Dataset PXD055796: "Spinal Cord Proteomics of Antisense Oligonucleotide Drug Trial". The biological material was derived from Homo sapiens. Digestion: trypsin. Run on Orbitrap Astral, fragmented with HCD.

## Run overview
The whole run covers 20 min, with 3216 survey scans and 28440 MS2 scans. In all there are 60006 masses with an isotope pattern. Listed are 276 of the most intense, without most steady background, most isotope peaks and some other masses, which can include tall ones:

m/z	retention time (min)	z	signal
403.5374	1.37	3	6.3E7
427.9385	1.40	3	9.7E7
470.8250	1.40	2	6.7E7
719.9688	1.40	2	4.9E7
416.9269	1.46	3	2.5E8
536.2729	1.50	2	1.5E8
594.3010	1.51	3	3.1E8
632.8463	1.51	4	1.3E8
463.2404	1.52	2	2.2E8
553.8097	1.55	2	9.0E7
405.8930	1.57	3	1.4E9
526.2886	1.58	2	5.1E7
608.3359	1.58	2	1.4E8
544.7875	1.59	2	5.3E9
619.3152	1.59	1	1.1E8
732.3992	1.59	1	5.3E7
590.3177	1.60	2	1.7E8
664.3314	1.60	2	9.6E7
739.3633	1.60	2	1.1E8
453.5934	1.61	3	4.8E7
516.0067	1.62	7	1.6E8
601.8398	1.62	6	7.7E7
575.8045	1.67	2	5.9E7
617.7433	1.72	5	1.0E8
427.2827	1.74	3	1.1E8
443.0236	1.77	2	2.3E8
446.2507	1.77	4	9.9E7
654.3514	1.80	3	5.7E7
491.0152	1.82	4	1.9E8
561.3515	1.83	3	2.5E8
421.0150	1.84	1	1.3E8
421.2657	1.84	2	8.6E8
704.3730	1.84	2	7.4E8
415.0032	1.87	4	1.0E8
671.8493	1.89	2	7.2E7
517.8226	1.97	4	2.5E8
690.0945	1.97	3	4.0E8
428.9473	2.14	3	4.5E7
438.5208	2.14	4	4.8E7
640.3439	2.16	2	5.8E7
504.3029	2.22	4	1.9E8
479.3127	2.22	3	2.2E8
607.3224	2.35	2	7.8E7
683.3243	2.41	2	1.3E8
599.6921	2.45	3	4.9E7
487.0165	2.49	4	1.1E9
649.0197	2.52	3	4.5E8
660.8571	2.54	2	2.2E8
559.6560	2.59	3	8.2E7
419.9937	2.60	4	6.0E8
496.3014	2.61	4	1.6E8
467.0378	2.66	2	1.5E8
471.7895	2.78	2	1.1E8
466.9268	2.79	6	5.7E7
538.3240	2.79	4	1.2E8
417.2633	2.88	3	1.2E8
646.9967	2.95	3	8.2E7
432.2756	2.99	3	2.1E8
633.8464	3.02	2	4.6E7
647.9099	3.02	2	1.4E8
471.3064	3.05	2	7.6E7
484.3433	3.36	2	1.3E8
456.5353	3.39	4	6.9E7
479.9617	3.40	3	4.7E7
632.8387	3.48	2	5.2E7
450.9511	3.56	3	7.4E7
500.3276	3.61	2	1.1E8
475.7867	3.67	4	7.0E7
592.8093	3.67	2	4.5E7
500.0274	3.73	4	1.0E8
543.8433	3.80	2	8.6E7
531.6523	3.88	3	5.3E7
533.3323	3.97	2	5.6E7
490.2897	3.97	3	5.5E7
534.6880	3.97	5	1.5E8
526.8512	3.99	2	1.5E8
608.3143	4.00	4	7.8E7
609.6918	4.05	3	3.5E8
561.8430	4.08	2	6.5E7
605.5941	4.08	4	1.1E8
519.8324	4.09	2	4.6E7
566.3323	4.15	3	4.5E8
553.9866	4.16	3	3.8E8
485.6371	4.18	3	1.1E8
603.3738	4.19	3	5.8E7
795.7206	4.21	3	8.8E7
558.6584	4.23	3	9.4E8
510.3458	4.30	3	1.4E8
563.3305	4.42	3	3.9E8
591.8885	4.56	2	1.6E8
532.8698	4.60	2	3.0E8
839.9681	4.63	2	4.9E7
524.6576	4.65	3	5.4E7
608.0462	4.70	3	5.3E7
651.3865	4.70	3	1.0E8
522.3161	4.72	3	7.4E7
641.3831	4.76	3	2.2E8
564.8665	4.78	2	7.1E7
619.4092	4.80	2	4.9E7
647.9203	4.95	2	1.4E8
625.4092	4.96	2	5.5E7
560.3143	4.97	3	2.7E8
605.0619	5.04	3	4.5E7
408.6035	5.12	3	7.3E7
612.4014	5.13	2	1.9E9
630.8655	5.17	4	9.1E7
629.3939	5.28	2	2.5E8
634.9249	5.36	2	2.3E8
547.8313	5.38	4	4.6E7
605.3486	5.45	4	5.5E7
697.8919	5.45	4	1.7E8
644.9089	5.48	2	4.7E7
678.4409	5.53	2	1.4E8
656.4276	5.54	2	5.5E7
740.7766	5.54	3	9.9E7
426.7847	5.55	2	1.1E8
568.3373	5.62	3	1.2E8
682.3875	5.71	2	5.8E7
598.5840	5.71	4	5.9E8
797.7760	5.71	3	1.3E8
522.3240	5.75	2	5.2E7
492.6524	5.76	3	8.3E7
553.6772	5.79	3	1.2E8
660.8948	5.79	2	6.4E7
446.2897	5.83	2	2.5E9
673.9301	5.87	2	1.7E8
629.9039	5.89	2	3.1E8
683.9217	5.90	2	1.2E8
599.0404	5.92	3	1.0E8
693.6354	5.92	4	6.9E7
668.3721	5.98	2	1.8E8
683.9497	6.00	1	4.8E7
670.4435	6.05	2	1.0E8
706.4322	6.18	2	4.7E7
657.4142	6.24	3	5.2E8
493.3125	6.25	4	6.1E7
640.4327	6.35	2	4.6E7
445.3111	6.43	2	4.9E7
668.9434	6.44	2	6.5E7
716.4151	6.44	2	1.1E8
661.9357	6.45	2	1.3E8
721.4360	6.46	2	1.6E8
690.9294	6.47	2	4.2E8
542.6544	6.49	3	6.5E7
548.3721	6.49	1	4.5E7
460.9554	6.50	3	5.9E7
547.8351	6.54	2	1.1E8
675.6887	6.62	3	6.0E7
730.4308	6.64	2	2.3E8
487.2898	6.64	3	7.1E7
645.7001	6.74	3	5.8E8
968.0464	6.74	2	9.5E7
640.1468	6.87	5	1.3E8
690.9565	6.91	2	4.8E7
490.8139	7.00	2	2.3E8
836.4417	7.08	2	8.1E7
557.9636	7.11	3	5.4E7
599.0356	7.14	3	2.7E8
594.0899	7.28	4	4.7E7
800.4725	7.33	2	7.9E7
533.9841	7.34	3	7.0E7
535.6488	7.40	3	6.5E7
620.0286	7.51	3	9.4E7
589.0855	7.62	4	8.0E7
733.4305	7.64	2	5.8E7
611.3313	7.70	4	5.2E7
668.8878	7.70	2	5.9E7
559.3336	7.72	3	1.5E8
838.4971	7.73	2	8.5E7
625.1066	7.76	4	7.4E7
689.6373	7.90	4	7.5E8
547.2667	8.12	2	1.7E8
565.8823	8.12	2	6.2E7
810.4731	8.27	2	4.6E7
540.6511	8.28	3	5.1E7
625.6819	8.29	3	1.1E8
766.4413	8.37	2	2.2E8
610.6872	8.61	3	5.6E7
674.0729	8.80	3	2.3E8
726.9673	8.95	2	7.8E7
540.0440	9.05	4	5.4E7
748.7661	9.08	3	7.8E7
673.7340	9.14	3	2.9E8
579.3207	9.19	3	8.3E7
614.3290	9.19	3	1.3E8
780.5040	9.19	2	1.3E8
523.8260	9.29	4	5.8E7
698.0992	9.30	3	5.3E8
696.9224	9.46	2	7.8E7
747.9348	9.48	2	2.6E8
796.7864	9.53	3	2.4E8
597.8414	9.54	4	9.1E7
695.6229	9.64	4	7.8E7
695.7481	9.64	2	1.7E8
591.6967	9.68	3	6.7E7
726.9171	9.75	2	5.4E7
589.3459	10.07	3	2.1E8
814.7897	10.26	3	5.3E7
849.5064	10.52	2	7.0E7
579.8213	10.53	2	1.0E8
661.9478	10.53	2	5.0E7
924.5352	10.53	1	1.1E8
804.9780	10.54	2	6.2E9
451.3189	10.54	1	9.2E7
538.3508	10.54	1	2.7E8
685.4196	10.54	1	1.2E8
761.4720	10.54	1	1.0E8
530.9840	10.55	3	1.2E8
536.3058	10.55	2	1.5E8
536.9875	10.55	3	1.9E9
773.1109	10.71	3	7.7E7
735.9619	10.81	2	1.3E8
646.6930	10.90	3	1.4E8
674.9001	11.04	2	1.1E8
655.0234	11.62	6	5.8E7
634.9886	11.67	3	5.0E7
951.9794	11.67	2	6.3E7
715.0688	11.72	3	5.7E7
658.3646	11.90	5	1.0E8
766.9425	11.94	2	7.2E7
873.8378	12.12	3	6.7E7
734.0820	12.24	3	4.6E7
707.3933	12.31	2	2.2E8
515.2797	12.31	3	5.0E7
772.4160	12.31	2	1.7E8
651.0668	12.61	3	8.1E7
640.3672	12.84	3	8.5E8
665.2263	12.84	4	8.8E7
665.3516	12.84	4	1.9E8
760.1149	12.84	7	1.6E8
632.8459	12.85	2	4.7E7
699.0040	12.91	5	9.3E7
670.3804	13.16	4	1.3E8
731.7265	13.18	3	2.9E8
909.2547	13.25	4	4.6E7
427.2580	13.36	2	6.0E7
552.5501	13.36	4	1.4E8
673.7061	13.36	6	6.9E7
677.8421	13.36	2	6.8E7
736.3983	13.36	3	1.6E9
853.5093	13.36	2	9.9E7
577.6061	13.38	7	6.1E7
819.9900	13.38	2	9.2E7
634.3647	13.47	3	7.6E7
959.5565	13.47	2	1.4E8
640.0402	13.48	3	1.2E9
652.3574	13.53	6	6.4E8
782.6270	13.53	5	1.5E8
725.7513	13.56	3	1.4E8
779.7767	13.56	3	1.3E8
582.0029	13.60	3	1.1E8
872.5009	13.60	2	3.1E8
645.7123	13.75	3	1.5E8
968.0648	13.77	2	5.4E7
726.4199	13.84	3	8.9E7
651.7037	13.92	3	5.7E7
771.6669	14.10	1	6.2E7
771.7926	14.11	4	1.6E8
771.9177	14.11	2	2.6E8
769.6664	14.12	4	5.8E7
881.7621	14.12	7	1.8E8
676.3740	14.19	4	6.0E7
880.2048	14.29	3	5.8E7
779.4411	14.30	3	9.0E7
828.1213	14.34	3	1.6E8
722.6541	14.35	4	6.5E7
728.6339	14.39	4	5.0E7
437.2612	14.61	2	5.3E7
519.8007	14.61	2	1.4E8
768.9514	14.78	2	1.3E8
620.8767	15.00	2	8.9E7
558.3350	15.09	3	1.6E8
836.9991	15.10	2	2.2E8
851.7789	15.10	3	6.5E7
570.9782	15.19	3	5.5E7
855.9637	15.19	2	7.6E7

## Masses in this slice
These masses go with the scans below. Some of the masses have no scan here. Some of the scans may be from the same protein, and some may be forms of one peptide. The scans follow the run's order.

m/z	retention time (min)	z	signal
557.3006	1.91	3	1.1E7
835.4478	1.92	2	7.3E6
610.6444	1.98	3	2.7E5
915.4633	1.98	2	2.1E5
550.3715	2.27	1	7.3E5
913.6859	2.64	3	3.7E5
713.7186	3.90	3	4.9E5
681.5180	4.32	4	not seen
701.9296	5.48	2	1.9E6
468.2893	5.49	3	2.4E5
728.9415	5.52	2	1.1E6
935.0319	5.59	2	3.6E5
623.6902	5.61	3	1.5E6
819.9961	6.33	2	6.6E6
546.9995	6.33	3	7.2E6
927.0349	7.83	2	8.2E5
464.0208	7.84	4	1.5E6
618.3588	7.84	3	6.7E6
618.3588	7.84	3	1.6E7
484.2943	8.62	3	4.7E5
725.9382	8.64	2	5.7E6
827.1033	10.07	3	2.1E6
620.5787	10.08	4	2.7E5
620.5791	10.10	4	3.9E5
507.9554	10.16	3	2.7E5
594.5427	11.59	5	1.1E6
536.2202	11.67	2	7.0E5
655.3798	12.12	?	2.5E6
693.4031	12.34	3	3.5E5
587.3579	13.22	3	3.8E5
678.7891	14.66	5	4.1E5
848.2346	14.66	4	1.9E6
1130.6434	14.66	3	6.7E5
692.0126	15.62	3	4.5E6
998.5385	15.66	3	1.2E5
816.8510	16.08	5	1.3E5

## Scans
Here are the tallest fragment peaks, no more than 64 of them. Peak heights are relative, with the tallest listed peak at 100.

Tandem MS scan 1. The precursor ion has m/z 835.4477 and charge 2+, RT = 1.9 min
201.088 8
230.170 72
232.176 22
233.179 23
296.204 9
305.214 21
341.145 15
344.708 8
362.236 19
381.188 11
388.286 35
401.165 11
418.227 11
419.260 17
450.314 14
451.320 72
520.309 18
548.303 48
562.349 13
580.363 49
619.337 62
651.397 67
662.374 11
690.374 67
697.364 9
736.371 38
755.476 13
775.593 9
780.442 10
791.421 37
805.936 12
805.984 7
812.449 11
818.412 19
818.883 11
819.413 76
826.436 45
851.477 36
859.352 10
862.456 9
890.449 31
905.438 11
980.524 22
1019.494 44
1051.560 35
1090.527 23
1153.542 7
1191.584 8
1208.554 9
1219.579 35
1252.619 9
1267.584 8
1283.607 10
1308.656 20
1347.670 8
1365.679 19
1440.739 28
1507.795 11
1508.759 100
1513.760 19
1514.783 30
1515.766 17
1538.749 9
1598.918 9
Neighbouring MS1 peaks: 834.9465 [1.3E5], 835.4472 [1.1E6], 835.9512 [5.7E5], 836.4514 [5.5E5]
Potential peptides:
1) [TMTpro]-GGEAAEAEAEK[TMTpro], probability 99%
From: Metallothionein-3 (MT3, P25713)
Fragment annotation: 451.320 (y1), 580.363 (y2), 651.397 (y3), 780.442 (y4), 851.477 (y5), 980.524 (y6), 1051.560 (y7), 1308.656 (y10), 362.236 (b1), 419.260 (b2), 548.303 (b3), 619.337 (b4), 690.374 (b5), 819.413 (b6), 890.449 (b7), 1019.494 (b8), 1090.527 (b9), 1219.579 (b10), 562.349 (y2-H2O), 520.309 (a3), 791.421 (a6), 862.456 (a7), 1191.584 (a10), 826.436 (precursor-H2O^2), 201.088 (EA internal), 401.165 (EAAE internal), 305.214 (whole tag)

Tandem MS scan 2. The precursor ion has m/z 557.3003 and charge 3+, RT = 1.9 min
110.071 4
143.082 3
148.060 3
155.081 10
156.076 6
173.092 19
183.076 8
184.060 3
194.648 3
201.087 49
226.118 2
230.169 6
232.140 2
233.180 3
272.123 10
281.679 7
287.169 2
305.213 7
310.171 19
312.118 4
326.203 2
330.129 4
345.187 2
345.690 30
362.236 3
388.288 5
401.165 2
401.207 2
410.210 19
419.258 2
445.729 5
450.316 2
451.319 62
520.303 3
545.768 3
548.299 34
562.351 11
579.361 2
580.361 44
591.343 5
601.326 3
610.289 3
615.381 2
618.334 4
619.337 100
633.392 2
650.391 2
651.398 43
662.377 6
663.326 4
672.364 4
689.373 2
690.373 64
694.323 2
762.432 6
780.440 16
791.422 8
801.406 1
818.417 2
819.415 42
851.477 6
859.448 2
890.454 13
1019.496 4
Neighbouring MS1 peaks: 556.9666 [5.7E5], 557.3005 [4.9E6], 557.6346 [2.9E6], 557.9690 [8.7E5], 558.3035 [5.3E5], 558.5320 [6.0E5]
The same neutral mass as scan 1, at another charge and at about the same time. Shared peaks include scan 1's b6, b7, b8, y1, y2, y3, y4 and y5.
Potential peptides:
1) [TMTpro]-GGEAAEAEAEK[TMTpro], probability 99%
From: Metallothionein-3 (MT3, P25713)
Fragment annotation: 451.319 (y1), 580.361 (y2), 651.398 (y3), 326.203 (y3^2), 780.440 (y4), 851.477 (y5), 362.236 (b1), 419.258 (b2), 548.299 (b3), 619.337 (b4), 690.373 (b5), 819.415 (b6), 890.454 (b7), 1019.496 (b8), 562.351 (y2-H2O), 281.679 (y2-H2O^2), 633.392 (y3-H2O), 762.432 (y4-H2O), 601.326 (b4-H2O), 672.364 (b5-H2O), 801.406 (b6-H2O), 520.303 (a3), 591.343 (a4), 662.377 (a5), 791.422 (a6), 143.082 (AA internal), 173.092 (EA-CO internal), 183.076 (EA-H2O internal), 201.087 (EA internal), 272.123 (EAA internal), 312.118 (EAE-H2O internal), 330.129 (EAE internal), 401.165 (EAAE internal), 305.213 (whole tag)

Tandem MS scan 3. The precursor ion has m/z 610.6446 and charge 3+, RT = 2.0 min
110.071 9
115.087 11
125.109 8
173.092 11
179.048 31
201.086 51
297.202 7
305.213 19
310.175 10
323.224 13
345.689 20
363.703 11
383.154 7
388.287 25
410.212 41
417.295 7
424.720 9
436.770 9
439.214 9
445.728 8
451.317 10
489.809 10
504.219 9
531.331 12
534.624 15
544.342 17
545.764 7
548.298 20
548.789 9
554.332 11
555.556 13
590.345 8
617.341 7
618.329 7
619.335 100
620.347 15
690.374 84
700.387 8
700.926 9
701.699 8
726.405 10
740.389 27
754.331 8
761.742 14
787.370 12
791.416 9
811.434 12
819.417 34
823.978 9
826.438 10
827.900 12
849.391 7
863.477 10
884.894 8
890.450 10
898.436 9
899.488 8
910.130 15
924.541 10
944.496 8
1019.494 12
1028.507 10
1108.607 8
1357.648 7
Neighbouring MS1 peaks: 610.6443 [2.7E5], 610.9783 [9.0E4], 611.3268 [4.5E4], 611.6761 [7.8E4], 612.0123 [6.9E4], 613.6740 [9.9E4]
Relative to scan 1, the neutral mass is about 160.03 Da heavier. The peaks in common include that scan's b3, b4, b5, b6, b7 and b8. Shifted by that mass: scan 1's y2 to 740.389 (y3 here), y3 to 811.434 (y4 here).
Potential peptides:
1) [TMTpro]-GGEAAEAEAEK[TMTpro]C[Carbamidomethyl], probability 99%
From: Metallothionein-3 (MT3, P25713)
Fragment annotation: 179.048 (y1), 740.389 (y3), 811.434 (y4), 548.298 (b3), 619.335 (b4), 690.374 (b5), 819.417 (b6), 890.450 (b7), 1019.494 (b8), 826.438 (b11^2), 791.416 (a6), 305.213 (whole tag)

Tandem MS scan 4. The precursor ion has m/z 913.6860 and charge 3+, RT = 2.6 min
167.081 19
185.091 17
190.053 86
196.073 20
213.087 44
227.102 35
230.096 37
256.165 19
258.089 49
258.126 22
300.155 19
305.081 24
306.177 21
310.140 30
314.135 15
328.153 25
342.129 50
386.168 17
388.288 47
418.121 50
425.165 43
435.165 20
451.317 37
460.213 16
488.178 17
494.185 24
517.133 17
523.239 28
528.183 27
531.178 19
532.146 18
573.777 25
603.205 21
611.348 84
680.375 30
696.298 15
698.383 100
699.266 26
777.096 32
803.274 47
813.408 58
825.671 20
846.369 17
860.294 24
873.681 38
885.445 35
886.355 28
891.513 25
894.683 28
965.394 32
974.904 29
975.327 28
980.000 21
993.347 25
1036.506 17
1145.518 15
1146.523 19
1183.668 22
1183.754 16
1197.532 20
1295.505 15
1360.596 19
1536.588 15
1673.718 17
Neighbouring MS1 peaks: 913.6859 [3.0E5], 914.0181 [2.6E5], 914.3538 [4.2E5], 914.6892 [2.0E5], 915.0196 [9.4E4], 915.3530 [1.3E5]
Potential peptides:
1) [Acetyl]-M[Oxidation]DPETC[Carbamidomethyl]PC[Carbamidomethyl]PSGGSC[Carbamidomethyl]TC[Carbamidomethyl]ADSC[Carbamidomethyl]K[TMTpro], probability 90%
From: Metallothionein-3 (MT3, P25713)
Fragment annotation: 451.317 (y1), 611.348 (y2), 306.177 (y2^2), 698.383 (y3), 813.408 (y4), 1145.518 (y7), 190.053 (b1), 305.081 (b2), 531.178 (b4), 680.375 (y3-H2O), 1673.718 (y13-NH3), 965.394 (y15-H2O^2), 342.129 (DPE internal), 386.168 (PSGGS internal), 418.121 (C[Carbamidomethyl]PC[Carbamidomethyl] internal), 488.178 (PETC[Carbamidomethyl] internal), 1146.523 (y7+i)

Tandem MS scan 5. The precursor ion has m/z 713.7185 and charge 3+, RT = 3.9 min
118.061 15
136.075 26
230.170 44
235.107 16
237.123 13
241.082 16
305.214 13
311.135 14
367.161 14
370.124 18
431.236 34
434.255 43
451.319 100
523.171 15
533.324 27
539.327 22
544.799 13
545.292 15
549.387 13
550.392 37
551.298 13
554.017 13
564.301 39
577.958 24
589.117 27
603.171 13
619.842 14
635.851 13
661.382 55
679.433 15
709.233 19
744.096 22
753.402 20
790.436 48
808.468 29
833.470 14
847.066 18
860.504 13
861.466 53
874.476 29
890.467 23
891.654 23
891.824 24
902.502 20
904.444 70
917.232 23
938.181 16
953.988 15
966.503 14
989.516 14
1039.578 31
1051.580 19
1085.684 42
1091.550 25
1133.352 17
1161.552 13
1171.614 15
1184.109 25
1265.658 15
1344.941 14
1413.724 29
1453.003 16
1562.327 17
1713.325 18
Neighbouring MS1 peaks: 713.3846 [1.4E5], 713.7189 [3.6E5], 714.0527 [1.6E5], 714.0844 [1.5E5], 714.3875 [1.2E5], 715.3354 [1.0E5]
Potential peptides:
1) [TMTpro]-EVQEAQVNEEEVK[TMTpro], probability 99%
From: Ras association domain-containing protein 8 (RASSF8, Q8NHQ8)
Fragment annotation: 451.319 (y1), 550.392 (y2), 679.433 (y3), 808.468 (y4), 1051.580 (y6), 434.255 (b1), 533.324 (b2), 661.382 (b3), 790.436 (b4), 861.466 (b5), 989.516 (b6), 833.470 (a5), 305.214 (whole tag)

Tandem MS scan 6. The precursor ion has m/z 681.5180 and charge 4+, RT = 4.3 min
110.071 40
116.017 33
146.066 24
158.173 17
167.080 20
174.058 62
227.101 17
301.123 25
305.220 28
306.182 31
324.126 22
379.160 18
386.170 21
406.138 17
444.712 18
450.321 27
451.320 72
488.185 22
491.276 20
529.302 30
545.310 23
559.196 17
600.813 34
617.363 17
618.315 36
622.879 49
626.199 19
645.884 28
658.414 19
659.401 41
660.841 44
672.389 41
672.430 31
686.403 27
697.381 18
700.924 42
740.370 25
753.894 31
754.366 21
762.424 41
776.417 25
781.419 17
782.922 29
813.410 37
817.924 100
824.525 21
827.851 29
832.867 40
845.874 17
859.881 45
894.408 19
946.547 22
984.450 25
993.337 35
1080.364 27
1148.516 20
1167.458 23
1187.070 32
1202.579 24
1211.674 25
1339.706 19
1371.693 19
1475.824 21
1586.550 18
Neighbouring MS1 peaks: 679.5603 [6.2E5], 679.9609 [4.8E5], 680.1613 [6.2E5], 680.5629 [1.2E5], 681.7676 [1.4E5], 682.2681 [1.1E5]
Relative to scan 4, this peptide measures about 15.99 Da lighter. Shared peaks include scan 4's y1, y2^2 and y4. Moved by the same mass: scan 4's b1 to 174.058.
Potential peptides:
1) [Acetyl]-MDPETC[Carbamidomethyl]PC[Carbamidomethyl]PSGGSC[Carbamidomethyl]TC[Carbamidomethyl]ADSC[Carbamidomethyl]K[TMTpro], probability 90%
From: Metallothionein-3 (MT3, P25713)
Fragment annotation: 451.320 (y1), 306.182 (y2^2), 813.410 (y4), 845.874 (y13^2), 174.058 (b1), 146.066 (a1)

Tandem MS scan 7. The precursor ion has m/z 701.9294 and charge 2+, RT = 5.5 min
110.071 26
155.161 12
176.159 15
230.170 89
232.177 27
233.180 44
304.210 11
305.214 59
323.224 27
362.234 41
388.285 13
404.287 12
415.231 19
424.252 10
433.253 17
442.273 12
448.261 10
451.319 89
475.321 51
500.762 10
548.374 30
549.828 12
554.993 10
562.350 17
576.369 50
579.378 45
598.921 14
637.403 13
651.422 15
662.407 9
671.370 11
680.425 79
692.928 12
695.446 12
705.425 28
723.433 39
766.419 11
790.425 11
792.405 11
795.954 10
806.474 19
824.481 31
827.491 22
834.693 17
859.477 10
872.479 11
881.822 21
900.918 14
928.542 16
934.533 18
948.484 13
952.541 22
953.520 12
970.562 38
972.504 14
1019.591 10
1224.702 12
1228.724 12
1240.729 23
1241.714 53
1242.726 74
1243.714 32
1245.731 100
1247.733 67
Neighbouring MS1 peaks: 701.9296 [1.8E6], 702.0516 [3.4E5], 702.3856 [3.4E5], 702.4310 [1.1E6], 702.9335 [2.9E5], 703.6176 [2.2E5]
Potential peptides:
1) [TMTpro]-GLTFTQK[TMTpro], probability 99%
From: Non-selective voltage-gated ion channel VDAC3 (VDAC3, Q9Y277)
Fragment annotation: 451.319 (y1), 579.378 (y2), 680.425 (y3), 827.491 (y4), 928.542 (y5), 362.234 (b1), 475.321 (b2), 576.369 (b3), 723.433 (b4), 824.481 (b5), 952.541 (b6), 562.350 (y2-NH3), 662.407 (y3-H2O), 705.425 (b4-H2O), 806.474 (b5-H2O), 934.533 (b6-H2O), 548.374 (a3), 692.928 (precursor-H2O^2), 305.214 (whole tag)

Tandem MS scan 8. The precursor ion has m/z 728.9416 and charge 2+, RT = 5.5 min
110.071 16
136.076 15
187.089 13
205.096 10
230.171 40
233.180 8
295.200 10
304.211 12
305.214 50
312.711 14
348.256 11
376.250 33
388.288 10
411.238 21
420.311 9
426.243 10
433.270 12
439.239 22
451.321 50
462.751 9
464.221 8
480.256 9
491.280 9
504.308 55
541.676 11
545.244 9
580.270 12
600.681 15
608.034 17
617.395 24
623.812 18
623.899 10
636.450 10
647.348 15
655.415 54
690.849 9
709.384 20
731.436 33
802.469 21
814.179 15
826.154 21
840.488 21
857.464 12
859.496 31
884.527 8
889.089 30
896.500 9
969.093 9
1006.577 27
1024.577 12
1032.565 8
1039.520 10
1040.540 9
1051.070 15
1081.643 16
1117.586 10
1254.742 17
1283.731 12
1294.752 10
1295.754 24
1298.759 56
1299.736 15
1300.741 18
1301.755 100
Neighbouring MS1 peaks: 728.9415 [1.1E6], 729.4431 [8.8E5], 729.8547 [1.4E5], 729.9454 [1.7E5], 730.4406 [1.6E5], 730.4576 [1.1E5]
Potential peptides: no reliable match

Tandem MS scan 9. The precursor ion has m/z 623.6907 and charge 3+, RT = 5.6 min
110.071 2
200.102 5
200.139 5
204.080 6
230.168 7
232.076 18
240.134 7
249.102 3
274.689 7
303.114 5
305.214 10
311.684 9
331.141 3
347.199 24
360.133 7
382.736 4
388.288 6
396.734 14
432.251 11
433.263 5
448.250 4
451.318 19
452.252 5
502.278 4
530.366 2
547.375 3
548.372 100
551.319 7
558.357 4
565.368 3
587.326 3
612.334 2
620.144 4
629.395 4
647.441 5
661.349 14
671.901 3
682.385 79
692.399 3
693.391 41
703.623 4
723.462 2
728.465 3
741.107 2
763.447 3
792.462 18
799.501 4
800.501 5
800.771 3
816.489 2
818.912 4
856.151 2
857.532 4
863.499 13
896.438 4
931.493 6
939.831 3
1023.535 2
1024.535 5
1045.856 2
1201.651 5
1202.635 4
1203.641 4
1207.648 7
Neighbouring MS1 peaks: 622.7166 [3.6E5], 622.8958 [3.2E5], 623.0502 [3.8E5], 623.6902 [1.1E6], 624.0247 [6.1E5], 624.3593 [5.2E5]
Potential peptides:
1) [TMTpro]-M[Oxidation]VAAVAC[Carbamidomethyl]AQVPK[TMTpro], probability 99%
From: Methylcrotonoyl-CoA carboxylase beta chain, mitochondrial (MCCC2, Q9HCC0)
Fragment annotation: 451.318 (y1), 548.372 (y2), 274.689 (y2^2), 647.441 (y3), 452.252 (b1), 551.319 (b2), 693.391 (b4), 792.462 (b5), 863.499 (b6), 1023.535 (b7), 530.366 (y2-H2O), 558.357 (b3-CH4SO), 629.395 (b4-CH4SO), 728.465 (b5-CH4SO), 799.501 (b6-CH4SO), 303.114 (AC[Carbamidomethyl]A internal), 331.141 (VAC[Carbamidomethyl] internal), 360.133 (C[Carbamidomethyl]AQ internal), 305.214 (whole tag)

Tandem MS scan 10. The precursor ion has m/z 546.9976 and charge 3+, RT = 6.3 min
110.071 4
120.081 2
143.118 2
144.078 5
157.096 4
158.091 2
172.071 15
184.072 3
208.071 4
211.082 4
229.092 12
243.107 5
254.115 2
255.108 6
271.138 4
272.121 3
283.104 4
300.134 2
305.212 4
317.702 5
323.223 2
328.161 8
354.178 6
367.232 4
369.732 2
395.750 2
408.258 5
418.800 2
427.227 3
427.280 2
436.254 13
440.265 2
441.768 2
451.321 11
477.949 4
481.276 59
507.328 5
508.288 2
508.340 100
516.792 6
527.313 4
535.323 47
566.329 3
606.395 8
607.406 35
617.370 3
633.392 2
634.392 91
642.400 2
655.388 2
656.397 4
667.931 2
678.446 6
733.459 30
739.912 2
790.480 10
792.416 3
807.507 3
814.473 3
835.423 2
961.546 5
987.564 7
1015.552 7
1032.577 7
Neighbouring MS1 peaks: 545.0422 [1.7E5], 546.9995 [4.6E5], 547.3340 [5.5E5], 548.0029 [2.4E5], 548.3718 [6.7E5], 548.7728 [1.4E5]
Potential peptides:
1) [TMTpro]-MVVVGNGAVGK[TMTpro], probability 99%
From: Ras-related protein Rab-23 (RAB23, Q9ULC3)
Fragment annotation: 451.321 (y1), 508.340 (y2), 607.406 (y3), 678.446 (y4), 436.254 (b1), 535.323 (b2), 634.392 (b3), 733.459 (b4), 790.480 (b5), 961.546 (b7), 1032.577 (b8), 1015.552 (b8-NH3), 408.258 (a1), 507.328 (a2), 606.395 (a3), 144.078 (GN-CO internal), 157.096 (VG internal), 172.071 (GN internal), 229.092 (GNG internal), 243.107 (NGA internal), 271.138 (VGN internal), 328.161 (VGNG internal), 305.212 (whole tag)

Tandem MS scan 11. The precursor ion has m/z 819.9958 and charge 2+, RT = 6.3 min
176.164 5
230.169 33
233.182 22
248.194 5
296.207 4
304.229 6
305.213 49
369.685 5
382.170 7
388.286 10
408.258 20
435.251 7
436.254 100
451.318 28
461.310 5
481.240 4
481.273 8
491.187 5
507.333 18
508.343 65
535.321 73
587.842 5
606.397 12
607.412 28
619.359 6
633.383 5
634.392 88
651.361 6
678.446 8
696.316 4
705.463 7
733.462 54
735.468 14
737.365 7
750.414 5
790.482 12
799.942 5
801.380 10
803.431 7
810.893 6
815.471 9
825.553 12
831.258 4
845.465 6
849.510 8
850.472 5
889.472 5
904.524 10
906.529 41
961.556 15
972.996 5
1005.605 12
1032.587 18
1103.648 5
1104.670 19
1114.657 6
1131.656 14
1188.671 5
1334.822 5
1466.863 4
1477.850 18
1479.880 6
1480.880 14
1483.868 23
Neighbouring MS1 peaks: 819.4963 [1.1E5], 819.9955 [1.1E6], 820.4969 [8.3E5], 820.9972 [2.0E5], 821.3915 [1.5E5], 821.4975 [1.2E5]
The same neutral mass as scan 10, in a different charge state and at about the same time. Shared peaks include scan 10's b4, b5, b7, b8, y1, y2, y3 and y4.
Potential peptides:
1) [TMTpro]-MVVVGNGAVGK[TMTpro], probability 99%
From: Ras-related protein Rab-23 (RAB23, Q9ULC3)
Fragment annotation: 451.318 (y1), 508.343 (y2), 607.412 (y3), 678.446 (y4), 735.468 (y5), 849.510 (y6), 906.529 (y7), 1005.605 (y8), 1104.670 (y9), 436.254 (b1), 535.321 (b2), 634.392 (b3), 733.462 (b4), 790.482 (b5), 904.524 (b6), 961.556 (b7), 1032.587 (b8), 1131.656 (b9), 1188.671 (b10), 408.258 (a1), 507.333 (a2), 606.397 (a3), 705.463 (a4), 305.213 (whole tag)

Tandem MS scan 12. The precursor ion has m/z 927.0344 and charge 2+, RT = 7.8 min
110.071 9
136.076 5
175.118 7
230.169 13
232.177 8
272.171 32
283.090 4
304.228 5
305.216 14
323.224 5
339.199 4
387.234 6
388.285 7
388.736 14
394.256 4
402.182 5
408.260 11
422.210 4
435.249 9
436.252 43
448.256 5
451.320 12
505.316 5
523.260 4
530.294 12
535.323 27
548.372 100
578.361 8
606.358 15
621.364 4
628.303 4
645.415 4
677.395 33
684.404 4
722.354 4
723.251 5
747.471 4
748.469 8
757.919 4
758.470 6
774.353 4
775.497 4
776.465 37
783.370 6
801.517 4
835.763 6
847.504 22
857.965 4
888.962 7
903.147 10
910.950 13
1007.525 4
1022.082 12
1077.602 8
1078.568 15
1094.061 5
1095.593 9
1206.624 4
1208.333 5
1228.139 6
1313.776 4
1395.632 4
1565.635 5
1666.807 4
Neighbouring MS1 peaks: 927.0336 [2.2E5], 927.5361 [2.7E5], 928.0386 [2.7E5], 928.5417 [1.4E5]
Relative to scan 9, this peptide measures about 16.00 Da lighter. Recurring here: that scan's y1 and y2. Shifted by that mass: scan 9's b1 to 436.252, b2 to 535.323, b4 to 677.395, b5 to 776.465, b6 to 847.504.
Potential peptides:
1) [TMTpro]-MVAAVAC[Carbamidomethyl]AQVPK[TMTpro], probability 99%
From: Methylcrotonoyl-CoA carboxylase beta chain, mitochondrial (MCCC2, Q9HCC0)
Fragment annotation: 451.320 (y1), 548.372 (y2), 775.497 (y4), 1077.602 (y7), 436.252 (b1), 535.323 (b2), 606.358 (b3), 677.395 (b4), 776.465 (b5), 847.504 (b6), 1007.525 (b7), 1078.568 (b8), 1206.624 (b9), 408.260 (a1), 578.361 (a3), 748.469 (a5), 402.182 (AVAC[Carbamidomethyl] internal), 305.216 (whole tag)

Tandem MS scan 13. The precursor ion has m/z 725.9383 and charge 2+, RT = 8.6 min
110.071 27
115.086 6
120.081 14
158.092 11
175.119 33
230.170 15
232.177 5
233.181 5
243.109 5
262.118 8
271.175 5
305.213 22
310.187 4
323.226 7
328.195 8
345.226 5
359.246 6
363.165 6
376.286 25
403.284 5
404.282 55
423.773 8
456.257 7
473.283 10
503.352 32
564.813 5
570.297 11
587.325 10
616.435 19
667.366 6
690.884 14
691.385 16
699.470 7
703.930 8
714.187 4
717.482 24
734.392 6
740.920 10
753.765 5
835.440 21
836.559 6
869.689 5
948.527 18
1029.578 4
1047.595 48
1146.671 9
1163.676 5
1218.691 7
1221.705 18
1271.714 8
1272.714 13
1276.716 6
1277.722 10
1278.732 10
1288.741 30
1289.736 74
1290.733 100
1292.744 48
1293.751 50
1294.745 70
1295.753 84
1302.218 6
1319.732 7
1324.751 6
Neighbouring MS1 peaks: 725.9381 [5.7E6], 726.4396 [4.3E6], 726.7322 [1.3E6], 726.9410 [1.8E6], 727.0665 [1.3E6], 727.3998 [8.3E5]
Potential peptides:
1) [TMTpro]-VVITFNQGLR, probability 99%
From: Acetyl-coenzyme A synthetase 2-like, mitochondrial (ACSS1, Q9NUB1)
Fragment annotation: 175.119 (y1), 345.226 (y3), 473.283 (y4), 587.325 (y5), 734.392 (y6), 835.440 (y7), 948.527 (y8), 1047.595 (y9), 404.282 (b1), 503.352 (b2), 616.435 (b3), 717.482 (b4), 1163.676 (b8), 158.092 (y1-NH3), 271.175 (y2-NH3), 328.195 (y3-NH3), 456.257 (y4-NH3), 570.297 (y5-NH3), 1029.578 (y9-H2O), 699.470 (b4-H2O), 376.286 (a1), 363.165 (TFN internal), 120.081 (immonium F), 305.213 (whole tag)

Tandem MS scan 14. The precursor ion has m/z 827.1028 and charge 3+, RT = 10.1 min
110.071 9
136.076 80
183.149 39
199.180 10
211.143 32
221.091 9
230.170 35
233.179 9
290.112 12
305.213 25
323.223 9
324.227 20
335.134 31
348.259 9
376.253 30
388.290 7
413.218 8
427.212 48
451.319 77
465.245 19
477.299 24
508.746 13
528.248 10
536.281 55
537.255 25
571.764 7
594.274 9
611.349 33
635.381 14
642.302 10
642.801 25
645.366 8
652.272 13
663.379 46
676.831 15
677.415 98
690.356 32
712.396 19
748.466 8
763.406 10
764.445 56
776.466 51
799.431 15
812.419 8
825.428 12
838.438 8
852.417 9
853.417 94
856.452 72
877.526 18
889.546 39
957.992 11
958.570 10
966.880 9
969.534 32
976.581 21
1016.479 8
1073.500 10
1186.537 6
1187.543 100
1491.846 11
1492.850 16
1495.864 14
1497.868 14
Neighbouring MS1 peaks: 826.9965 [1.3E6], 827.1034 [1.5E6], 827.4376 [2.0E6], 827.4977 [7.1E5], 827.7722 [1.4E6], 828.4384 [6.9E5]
Potential peptides:
1) [TMTpro]-C[Carbamidomethyl]APGYYGNPLLIGSTC[Carbamidomethyl]K[TMTpro], probability 99%
From: Laminin subunit alpha-4 (LAMA4, Q16363)
Fragment annotation: 451.319 (y1), 611.349 (y2), 712.396 (y3), 799.431 (y4), 856.452 (y5), 969.534 (y6), 465.245 (b1), 536.281 (b2), 690.356 (b4), 853.417 (b5), 1016.479 (b6), 1073.500 (b7), 1187.543 (b8), 838.438 (y5-H2O), 825.428 (a5), 183.149 (PL-CO internal), 211.143 (PL internal), 221.091 (GY internal), 324.227 (PLL internal), 335.134 (YGN internal), 652.272 (PGYYGN internal), 136.076 (immonium Y), 305.213 (whole tag)

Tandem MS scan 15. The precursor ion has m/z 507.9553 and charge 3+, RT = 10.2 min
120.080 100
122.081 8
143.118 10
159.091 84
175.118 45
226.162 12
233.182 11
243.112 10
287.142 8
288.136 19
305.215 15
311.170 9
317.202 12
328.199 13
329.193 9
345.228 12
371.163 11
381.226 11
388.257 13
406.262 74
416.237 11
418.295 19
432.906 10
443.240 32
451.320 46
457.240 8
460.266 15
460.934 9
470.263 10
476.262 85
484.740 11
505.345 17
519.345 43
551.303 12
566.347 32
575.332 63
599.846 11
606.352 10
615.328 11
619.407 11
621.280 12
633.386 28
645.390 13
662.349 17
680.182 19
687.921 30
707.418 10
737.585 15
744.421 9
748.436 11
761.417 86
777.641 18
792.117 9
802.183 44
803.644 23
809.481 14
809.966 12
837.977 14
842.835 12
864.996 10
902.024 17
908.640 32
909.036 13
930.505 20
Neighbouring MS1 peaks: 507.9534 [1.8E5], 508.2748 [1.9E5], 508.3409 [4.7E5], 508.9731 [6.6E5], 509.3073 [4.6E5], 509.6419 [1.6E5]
Potential peptides:
1) [TMTpro]-TLNQWVMGIR, probability 99%
From: Amyloid beta A4 precursor protein-binding family B member 1-interacting protein (APBB1IP, Q7Z5R6)
Fragment annotation: 175.118 (y1), 345.228 (y3), 476.262 (y4), 575.332 (y5), 761.417 (y6), 406.262 (b1), 519.345 (b2), 633.386 (b3), 328.199 (y3-NH3), 744.421 (b4-NH3), 930.505 (b5-NH3), 288.136 (VMG internal), 159.091 (immonium W), 305.215 (whole tag)

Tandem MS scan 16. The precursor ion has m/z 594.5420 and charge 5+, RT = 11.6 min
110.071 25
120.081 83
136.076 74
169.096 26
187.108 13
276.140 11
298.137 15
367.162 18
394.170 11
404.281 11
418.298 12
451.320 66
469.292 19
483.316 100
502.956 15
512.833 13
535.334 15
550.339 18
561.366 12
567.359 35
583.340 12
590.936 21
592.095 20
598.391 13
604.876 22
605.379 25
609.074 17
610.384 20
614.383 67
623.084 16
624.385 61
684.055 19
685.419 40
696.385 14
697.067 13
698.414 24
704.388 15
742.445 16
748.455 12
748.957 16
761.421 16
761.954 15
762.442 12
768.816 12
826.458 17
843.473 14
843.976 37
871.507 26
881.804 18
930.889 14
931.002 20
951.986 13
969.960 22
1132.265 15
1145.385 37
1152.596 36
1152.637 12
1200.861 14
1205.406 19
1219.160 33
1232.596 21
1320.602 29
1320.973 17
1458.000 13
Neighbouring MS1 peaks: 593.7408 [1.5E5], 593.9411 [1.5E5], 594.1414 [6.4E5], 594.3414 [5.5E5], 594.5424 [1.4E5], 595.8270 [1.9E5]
Potential peptides:
1) [TMTpro]-LK[TMTpro]DPANFQYPAESVLAYK[TMTpro] isolated at M+2, probability 98%
From: NAD(P)H dehydrogenase [quinone] 1 (NQO1, P15559)
Fragment annotation: 451.320 (y1), 614.383 (y2), 685.419 (y3), 418.298 (b1), 483.316 (b3^2), 567.359 (b5^2), 624.385 (b6^2), 761.954 (b8^2), 843.473 (b9^2), 298.137 (PAE internal), 120.081 (immonium F), 136.076 (immonium Y), 843.976 (b9^2+i)

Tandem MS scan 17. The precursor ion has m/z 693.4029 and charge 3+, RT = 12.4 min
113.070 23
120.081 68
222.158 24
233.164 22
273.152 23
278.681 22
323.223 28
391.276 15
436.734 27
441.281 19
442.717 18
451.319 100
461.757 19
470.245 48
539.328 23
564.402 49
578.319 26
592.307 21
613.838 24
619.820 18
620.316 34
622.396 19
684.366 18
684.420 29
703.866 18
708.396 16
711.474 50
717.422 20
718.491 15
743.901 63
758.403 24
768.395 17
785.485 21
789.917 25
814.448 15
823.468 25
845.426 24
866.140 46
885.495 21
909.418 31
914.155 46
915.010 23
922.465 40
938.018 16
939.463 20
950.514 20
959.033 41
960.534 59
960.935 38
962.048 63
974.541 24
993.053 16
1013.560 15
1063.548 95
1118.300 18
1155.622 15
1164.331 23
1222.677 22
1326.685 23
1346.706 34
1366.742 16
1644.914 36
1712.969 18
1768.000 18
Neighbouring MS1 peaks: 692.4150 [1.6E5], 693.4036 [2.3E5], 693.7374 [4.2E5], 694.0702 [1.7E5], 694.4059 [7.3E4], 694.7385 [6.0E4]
Potential peptides:
1) [TMTpro]-YGREEMLALFLK[TMTpro], probability 90%
From: GRB10-interacting GYF protein 2 (GIGYF2, Q6Y7W6)
Fragment annotation: 451.319 (y1), 564.402 (y2), 711.474 (y3), 470.245 (b5^2), 592.307 (b7^2), 684.366 (b9^2), 814.448 (b11^2), 922.465 (b5-NH3), 120.081 (immonium F)

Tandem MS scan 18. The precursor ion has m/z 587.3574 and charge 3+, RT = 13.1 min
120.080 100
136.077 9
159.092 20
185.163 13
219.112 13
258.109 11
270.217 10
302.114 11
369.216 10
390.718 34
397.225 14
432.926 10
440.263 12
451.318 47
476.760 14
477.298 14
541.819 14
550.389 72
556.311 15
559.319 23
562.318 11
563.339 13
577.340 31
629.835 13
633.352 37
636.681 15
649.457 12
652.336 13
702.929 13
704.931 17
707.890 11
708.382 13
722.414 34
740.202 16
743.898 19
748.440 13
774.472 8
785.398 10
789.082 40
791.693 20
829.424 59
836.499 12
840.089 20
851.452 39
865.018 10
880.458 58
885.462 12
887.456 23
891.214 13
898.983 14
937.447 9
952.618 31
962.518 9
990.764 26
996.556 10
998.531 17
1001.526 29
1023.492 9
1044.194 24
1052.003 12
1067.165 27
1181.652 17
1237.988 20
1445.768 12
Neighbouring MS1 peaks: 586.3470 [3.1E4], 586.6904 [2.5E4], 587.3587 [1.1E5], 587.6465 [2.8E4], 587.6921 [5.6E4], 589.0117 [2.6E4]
Potential peptides:
1) [TMTpro]-GEAAFAFIVVK[TMTpro], probability 99%
From: Acetyl-coenzyme A synthetase 2-like, mitochondrial (ACSS1, Q9NUB1)
Fragment annotation: 451.318 (y1), 550.389 (y2), 649.457 (y3), 562.318 (b3), 633.352 (b4), 851.452 (b6), 998.531 (b7), 120.080 (immonium F)

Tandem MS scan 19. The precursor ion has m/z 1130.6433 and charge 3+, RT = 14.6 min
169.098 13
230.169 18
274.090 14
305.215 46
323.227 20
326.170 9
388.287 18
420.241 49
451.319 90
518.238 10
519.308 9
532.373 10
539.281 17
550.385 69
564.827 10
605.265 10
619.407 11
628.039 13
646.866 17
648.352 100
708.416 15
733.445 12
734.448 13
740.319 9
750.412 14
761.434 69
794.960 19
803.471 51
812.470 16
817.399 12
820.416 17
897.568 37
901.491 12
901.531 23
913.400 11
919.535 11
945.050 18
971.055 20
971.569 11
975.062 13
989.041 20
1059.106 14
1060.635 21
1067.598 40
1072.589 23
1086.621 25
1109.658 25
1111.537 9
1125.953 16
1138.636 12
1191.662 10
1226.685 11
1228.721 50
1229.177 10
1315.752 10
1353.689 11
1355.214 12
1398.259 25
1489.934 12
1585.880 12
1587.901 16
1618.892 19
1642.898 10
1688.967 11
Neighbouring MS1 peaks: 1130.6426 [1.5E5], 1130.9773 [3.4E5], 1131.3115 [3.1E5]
Potential peptides:
1) [TMTpro]-DVEIPLDSK[TMTpro]PVSSWPAYFSIVK[TMTpro], probability 99%
From: Laminin subunit alpha-4 (LAMA4, Q16363)
Fragment annotation: 451.319 (y1), 550.385 (y2), 897.568 (y5), 1060.635 (y6), 1228.721 (y8), 420.241 (b1), 519.308 (b2), 648.352 (b3), 761.434 (b4), 971.569 (b6), 803.471 (b9^2), 901.531 (b11^2), 945.050 (b12^2), 1587.901 (b9-H2O), 794.960 (b9-NH3^2), 1072.589 (b14-H2O^2), 1355.214 (b19-H2O^2), 733.445 (a4), 169.098 (PA internal), 326.170 (PLD internal), 518.238 (WPAY internal), 305.215 (whole tag)

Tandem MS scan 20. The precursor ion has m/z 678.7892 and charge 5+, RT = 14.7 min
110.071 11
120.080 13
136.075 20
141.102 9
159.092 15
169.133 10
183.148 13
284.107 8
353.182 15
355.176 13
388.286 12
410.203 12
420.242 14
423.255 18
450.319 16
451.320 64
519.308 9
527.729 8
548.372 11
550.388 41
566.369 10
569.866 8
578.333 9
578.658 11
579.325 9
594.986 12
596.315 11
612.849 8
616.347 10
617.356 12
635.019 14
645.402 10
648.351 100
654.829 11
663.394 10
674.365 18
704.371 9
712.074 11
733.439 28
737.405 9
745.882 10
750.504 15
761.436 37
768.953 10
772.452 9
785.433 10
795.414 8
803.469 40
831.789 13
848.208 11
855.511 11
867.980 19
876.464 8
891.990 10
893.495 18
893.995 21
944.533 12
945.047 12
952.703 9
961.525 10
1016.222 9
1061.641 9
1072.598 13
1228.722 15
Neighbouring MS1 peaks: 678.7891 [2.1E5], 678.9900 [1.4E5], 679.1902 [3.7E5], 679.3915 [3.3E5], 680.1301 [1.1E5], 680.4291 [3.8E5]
Same neutral mass as scan 19, in a different charge state and at about the same time. The peaks in common include scan 19's b2, b3, b4, b9^2, b12^2, y1, y2 and y8.
Potential peptides:
1) [TMTpro]-DVEIPLDSK[TMTpro]PVSSWPAYFSIVK[TMTpro], probability 90%
From: Laminin subunit alpha-4 (LAMA4, Q16363)
Fragment annotation: 451.320 (y1), 550.388 (y2), 750.504 (y4), 1228.722 (y8), 420.242 (b1), 519.308 (b2), 648.351 (b3), 761.436 (b4), 803.469 (b9^2), 945.047 (b12^2), 1072.598 (b14-H2O^2), 733.439 (a4), 355.176 (WPA internal), 120.080 (immonium F), 136.075 (immonium Y), 159.092 (immonium W)

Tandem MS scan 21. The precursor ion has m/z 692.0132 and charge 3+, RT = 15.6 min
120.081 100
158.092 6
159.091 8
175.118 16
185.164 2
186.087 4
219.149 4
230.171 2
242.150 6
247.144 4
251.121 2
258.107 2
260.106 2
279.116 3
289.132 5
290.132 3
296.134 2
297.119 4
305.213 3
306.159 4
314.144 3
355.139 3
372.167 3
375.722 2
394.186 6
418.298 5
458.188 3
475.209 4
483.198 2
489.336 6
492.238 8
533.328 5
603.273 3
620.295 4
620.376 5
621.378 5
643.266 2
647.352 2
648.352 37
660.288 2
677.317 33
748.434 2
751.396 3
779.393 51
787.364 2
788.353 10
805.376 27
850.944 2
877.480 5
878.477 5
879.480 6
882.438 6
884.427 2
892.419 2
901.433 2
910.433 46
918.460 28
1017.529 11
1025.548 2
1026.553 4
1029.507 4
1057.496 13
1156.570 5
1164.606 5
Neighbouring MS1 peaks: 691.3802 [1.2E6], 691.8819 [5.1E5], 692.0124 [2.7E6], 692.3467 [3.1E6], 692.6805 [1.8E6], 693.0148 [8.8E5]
Potential peptides:
1) [TMTpro]-IDDMMFVLQGQWMR, probability 99%
From: Cytochrome b-c1 complex subunit 1, mitochondrial (UQCRC1, P31930)
Fragment annotation: 175.118 (y1), 306.159 (y2), 492.238 (y3), 620.295 (y4), 677.317 (y5), 805.376 (y6), 918.460 (y7), 1017.529 (y8), 1164.606 (y9), 418.298 (b1), 533.328 (b2), 648.352 (b3), 779.393 (b4), 910.433 (b5), 1057.496 (b6), 1156.570 (b7), 158.092 (y1-NH3), 289.132 (y2-NH3), 475.209 (y3-NH3), 603.273 (y4-NH3), 660.288 (y5-NH3), 788.353 (y6-NH3), 901.433 (y7-NH3), 892.419 (b5-H2O), 751.396 (a4), 882.438 (a5), 1029.507 (a6), 186.087 (QG internal), 219.149 (FV-CO internal), 242.150 (LQ internal), 247.144 (FV internal), 251.121 (MF-CO internal), 279.116 (MF internal), 314.144 (QGQ internal), 372.167 (GQW internal), 120.081 (immonium F), 159.091 (immonium W), 305.213 (whole tag)

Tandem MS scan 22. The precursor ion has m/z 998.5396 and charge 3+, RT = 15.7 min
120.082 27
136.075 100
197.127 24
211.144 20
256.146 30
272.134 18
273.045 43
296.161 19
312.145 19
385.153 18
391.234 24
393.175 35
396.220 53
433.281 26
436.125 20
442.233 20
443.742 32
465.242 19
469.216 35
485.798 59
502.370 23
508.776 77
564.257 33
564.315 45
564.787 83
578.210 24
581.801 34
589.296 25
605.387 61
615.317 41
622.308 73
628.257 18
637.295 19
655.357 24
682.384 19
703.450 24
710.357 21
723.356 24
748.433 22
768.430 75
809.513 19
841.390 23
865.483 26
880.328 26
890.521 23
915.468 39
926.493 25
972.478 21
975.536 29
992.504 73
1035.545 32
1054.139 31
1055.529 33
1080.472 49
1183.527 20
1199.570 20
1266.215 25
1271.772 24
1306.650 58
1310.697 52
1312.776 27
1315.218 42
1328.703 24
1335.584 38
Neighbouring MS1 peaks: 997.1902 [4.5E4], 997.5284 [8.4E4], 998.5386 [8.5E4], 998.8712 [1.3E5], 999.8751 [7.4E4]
Potential peptides:
1) [TMTpro]-QMALNATYIFN[Deamidated]GLTVSVPGMEK[TMTpro], probability 20%
2) [TMTpro]-QMALNATYIFNGLTVSVPGMEK[TMTpro] isolated at M+1, probability 10%
3) [TMTpro]-QMALN[Deamidated]ATYIFNGLTVSVPGMEK[TMTpro], probability 5%
The 1 Da shift has two readings: isotope or deamidation.
From: Coatomer subunit gamma-2 (COPG2, Q9UBF2), if the peptide is right
Fragment annotation, taking the likeliest candidate: 768.430 (y4), 865.483 (y5), 433.281 (b1), 564.315 (b2), 748.433 (b4), 1310.697 (b9), 120.082 (immonium F), 136.075 (immonium Y)

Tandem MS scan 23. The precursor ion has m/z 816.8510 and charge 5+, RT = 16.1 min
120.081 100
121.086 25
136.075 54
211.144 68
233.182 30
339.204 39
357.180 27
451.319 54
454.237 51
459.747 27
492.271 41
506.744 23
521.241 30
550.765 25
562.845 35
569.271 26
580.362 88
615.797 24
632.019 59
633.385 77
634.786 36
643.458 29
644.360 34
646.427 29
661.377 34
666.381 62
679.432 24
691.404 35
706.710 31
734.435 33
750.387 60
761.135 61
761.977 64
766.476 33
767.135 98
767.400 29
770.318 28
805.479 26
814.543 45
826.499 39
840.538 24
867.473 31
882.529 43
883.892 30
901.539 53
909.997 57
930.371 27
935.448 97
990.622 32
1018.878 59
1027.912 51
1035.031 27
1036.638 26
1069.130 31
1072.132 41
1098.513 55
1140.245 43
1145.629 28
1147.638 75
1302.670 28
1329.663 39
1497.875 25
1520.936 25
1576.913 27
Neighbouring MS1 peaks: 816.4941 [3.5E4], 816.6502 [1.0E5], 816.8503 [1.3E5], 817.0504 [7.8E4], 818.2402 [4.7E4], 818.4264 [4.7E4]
Potential peptides:
1) [TMTpro]-NWESNYFGMPLQDLVTAEK[TMTpro]PIPLFVEK[TMTpro] isolated at M+2, probability 90%
From: Rho GTPase-activating protein 5 (ARHGAP5, Q13017)
Fragment annotation: 451.319 (y1), 580.362 (y2), 679.432 (y3), 826.499 (y4), 1036.638 (y6), 882.529 (y18^3), 935.448 (b5), 1098.513 (b6), 339.204 (PLQ internal), 633.385 (AEK[TMTpro] internal), 666.381 (PLQDLV internal), 734.435 (TAEK[TMTpro] internal), 120.081 (immonium F), 136.075 (immonium Y)

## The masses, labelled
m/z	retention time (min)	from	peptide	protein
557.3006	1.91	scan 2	[TMTpro]-GGEAAEAEAEK[TMTpro]	MT3
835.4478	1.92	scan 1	[TMTpro]-GGEAAEAEAEK[TMTpro]	MT3
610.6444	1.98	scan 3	[TMTpro]-GGEAAEAEAEK[TMTpro]C[Carbamidomethyl]	MT3
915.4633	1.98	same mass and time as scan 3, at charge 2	[TMTpro]-GGEAAEAEAEK[TMTpro]C[Carbamidomethyl]	MT3
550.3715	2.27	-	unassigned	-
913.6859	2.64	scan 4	[Acetyl]-M[Oxidation]DPETC[Carbamidomethyl]PC[Carbamidomethyl]PSGGSC[Carbamidomethyl]TC[Carbamidomethyl]ADSC[Carbamidomethyl]K[TMTpro]	MT3
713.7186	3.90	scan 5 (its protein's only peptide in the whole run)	[TMTpro]-EVQEAQVNEEEVK[TMTpro]	RASSF8 (rests on one peptide)
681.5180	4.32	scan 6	[Acetyl]-MDPETC[Carbamidomethyl]PC[Carbamidomethyl]PSGGSC[Carbamidomethyl]TC[Carbamidomethyl]ADSC[Carbamidomethyl]K[TMTpro]	MT3
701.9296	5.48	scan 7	[TMTpro]-GLTFTQK[TMTpro]	VDAC3
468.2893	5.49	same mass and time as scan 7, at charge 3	[TMTpro]-GLTFTQK[TMTpro]	VDAC3
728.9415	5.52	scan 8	unassigned	-
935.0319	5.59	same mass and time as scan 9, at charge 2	[TMTpro]-M[Oxidation]VAAVAC[Carbamidomethyl]AQVPK[TMTpro]	MCCC2
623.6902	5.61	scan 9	[TMTpro]-M[Oxidation]VAAVAC[Carbamidomethyl]AQVPK[TMTpro]	MCCC2
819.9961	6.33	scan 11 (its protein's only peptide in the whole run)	[TMTpro]-MVVVGNGAVGK[TMTpro]	RAB23 (rests on one peptide)
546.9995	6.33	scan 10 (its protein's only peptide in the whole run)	[TMTpro]-MVVVGNGAVGK[TMTpro]	RAB23 (rests on one peptide)
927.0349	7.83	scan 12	[TMTpro]-MVAAVAC[Carbamidomethyl]AQVPK[TMTpro]	MCCC2
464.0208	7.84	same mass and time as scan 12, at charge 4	[TMTpro]-MVAAVAC[Carbamidomethyl]AQVPK[TMTpro]	MCCC2
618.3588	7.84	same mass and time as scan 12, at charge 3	[TMTpro]-MVAAVAC[Carbamidomethyl]AQVPK[TMTpro]	MCCC2
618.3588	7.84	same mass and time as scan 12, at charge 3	[TMTpro]-MVAAVAC[Carbamidomethyl]AQVPK[TMTpro]	MCCC2
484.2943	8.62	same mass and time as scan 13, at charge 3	[TMTpro]-VVITFNQGLR	ACSS1
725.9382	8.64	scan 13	[TMTpro]-VVITFNQGLR	ACSS1
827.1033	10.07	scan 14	[TMTpro]-C[Carbamidomethyl]APGYYGNPLLIGSTC[Carbamidomethyl]K[TMTpro]	LAMA4
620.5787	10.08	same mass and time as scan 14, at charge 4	[TMTpro]-C[Carbamidomethyl]APGYYGNPLLIGSTC[Carbamidomethyl]K[TMTpro]	LAMA4
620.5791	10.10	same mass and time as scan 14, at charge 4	[TMTpro]-C[Carbamidomethyl]APGYYGNPLLIGSTC[Carbamidomethyl]K[TMTpro]	LAMA4
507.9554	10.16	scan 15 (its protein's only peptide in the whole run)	[TMTpro]-TLNQWVMGIR	APBB1IP (rests on one peptide)
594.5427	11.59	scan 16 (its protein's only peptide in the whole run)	[TMTpro]-LK[TMTpro]DPANFQYPAESVLAYK[TMTpro] isolated at M+2	NQO1 (rests on one peptide)
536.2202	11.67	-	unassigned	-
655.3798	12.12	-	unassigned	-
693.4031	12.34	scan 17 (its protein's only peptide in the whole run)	[TMTpro]-YGREEMLALFLK[TMTpro]	GIGYF2 (rests on one peptide)
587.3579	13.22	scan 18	[TMTpro]-GEAAFAFIVVK[TMTpro]	ACSS1
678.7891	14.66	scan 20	[TMTpro]-DVEIPLDSK[TMTpro]PVSSWPAYFSIVK[TMTpro]	LAMA4
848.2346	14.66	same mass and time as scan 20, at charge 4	[TMTpro]-DVEIPLDSK[TMTpro]PVSSWPAYFSIVK[TMTpro]	LAMA4
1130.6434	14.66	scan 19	[TMTpro]-DVEIPLDSK[TMTpro]PVSSWPAYFSIVK[TMTpro]	LAMA4
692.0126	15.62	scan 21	[TMTpro]-IDDMMFVLQGQWMR	UQCRC1
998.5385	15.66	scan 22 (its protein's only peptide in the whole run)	[TMTpro]-QMALNATYIFN[Deamidated]GLTVSVPGMEK[TMTpro] (only a guess)	COPG2, if the peptide is right (rests on one peptide)
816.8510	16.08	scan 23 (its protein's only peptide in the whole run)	[TMTpro]-NWESNYFGMPLQDLVTAEK[TMTpro]PIPLFVEK[TMTpro] isolated at M+2	ARHGAP5 (rests on one peptide)

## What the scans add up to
- Scans 1, 2, 3, 4 and 6: 3 peptides of Metallothionein-3 (MT3, P25713). These scans cover residues 1-21 and 53-64 of its 68 residues.
- Scans 13 and 18: 2 peptides of Acetyl-coenzyme A synthetase 2-like, mitochondrial (ACSS1, Q9NUB1). These scans cover residues 215-224 and 589-599 of its 689 residues.
- Scans 14, 19 and 20: 2 peptides of Laminin subunit alpha-4 (LAMA4, Q16363). These scans cover residues 169-185 and 914-935 of its 1823 residues.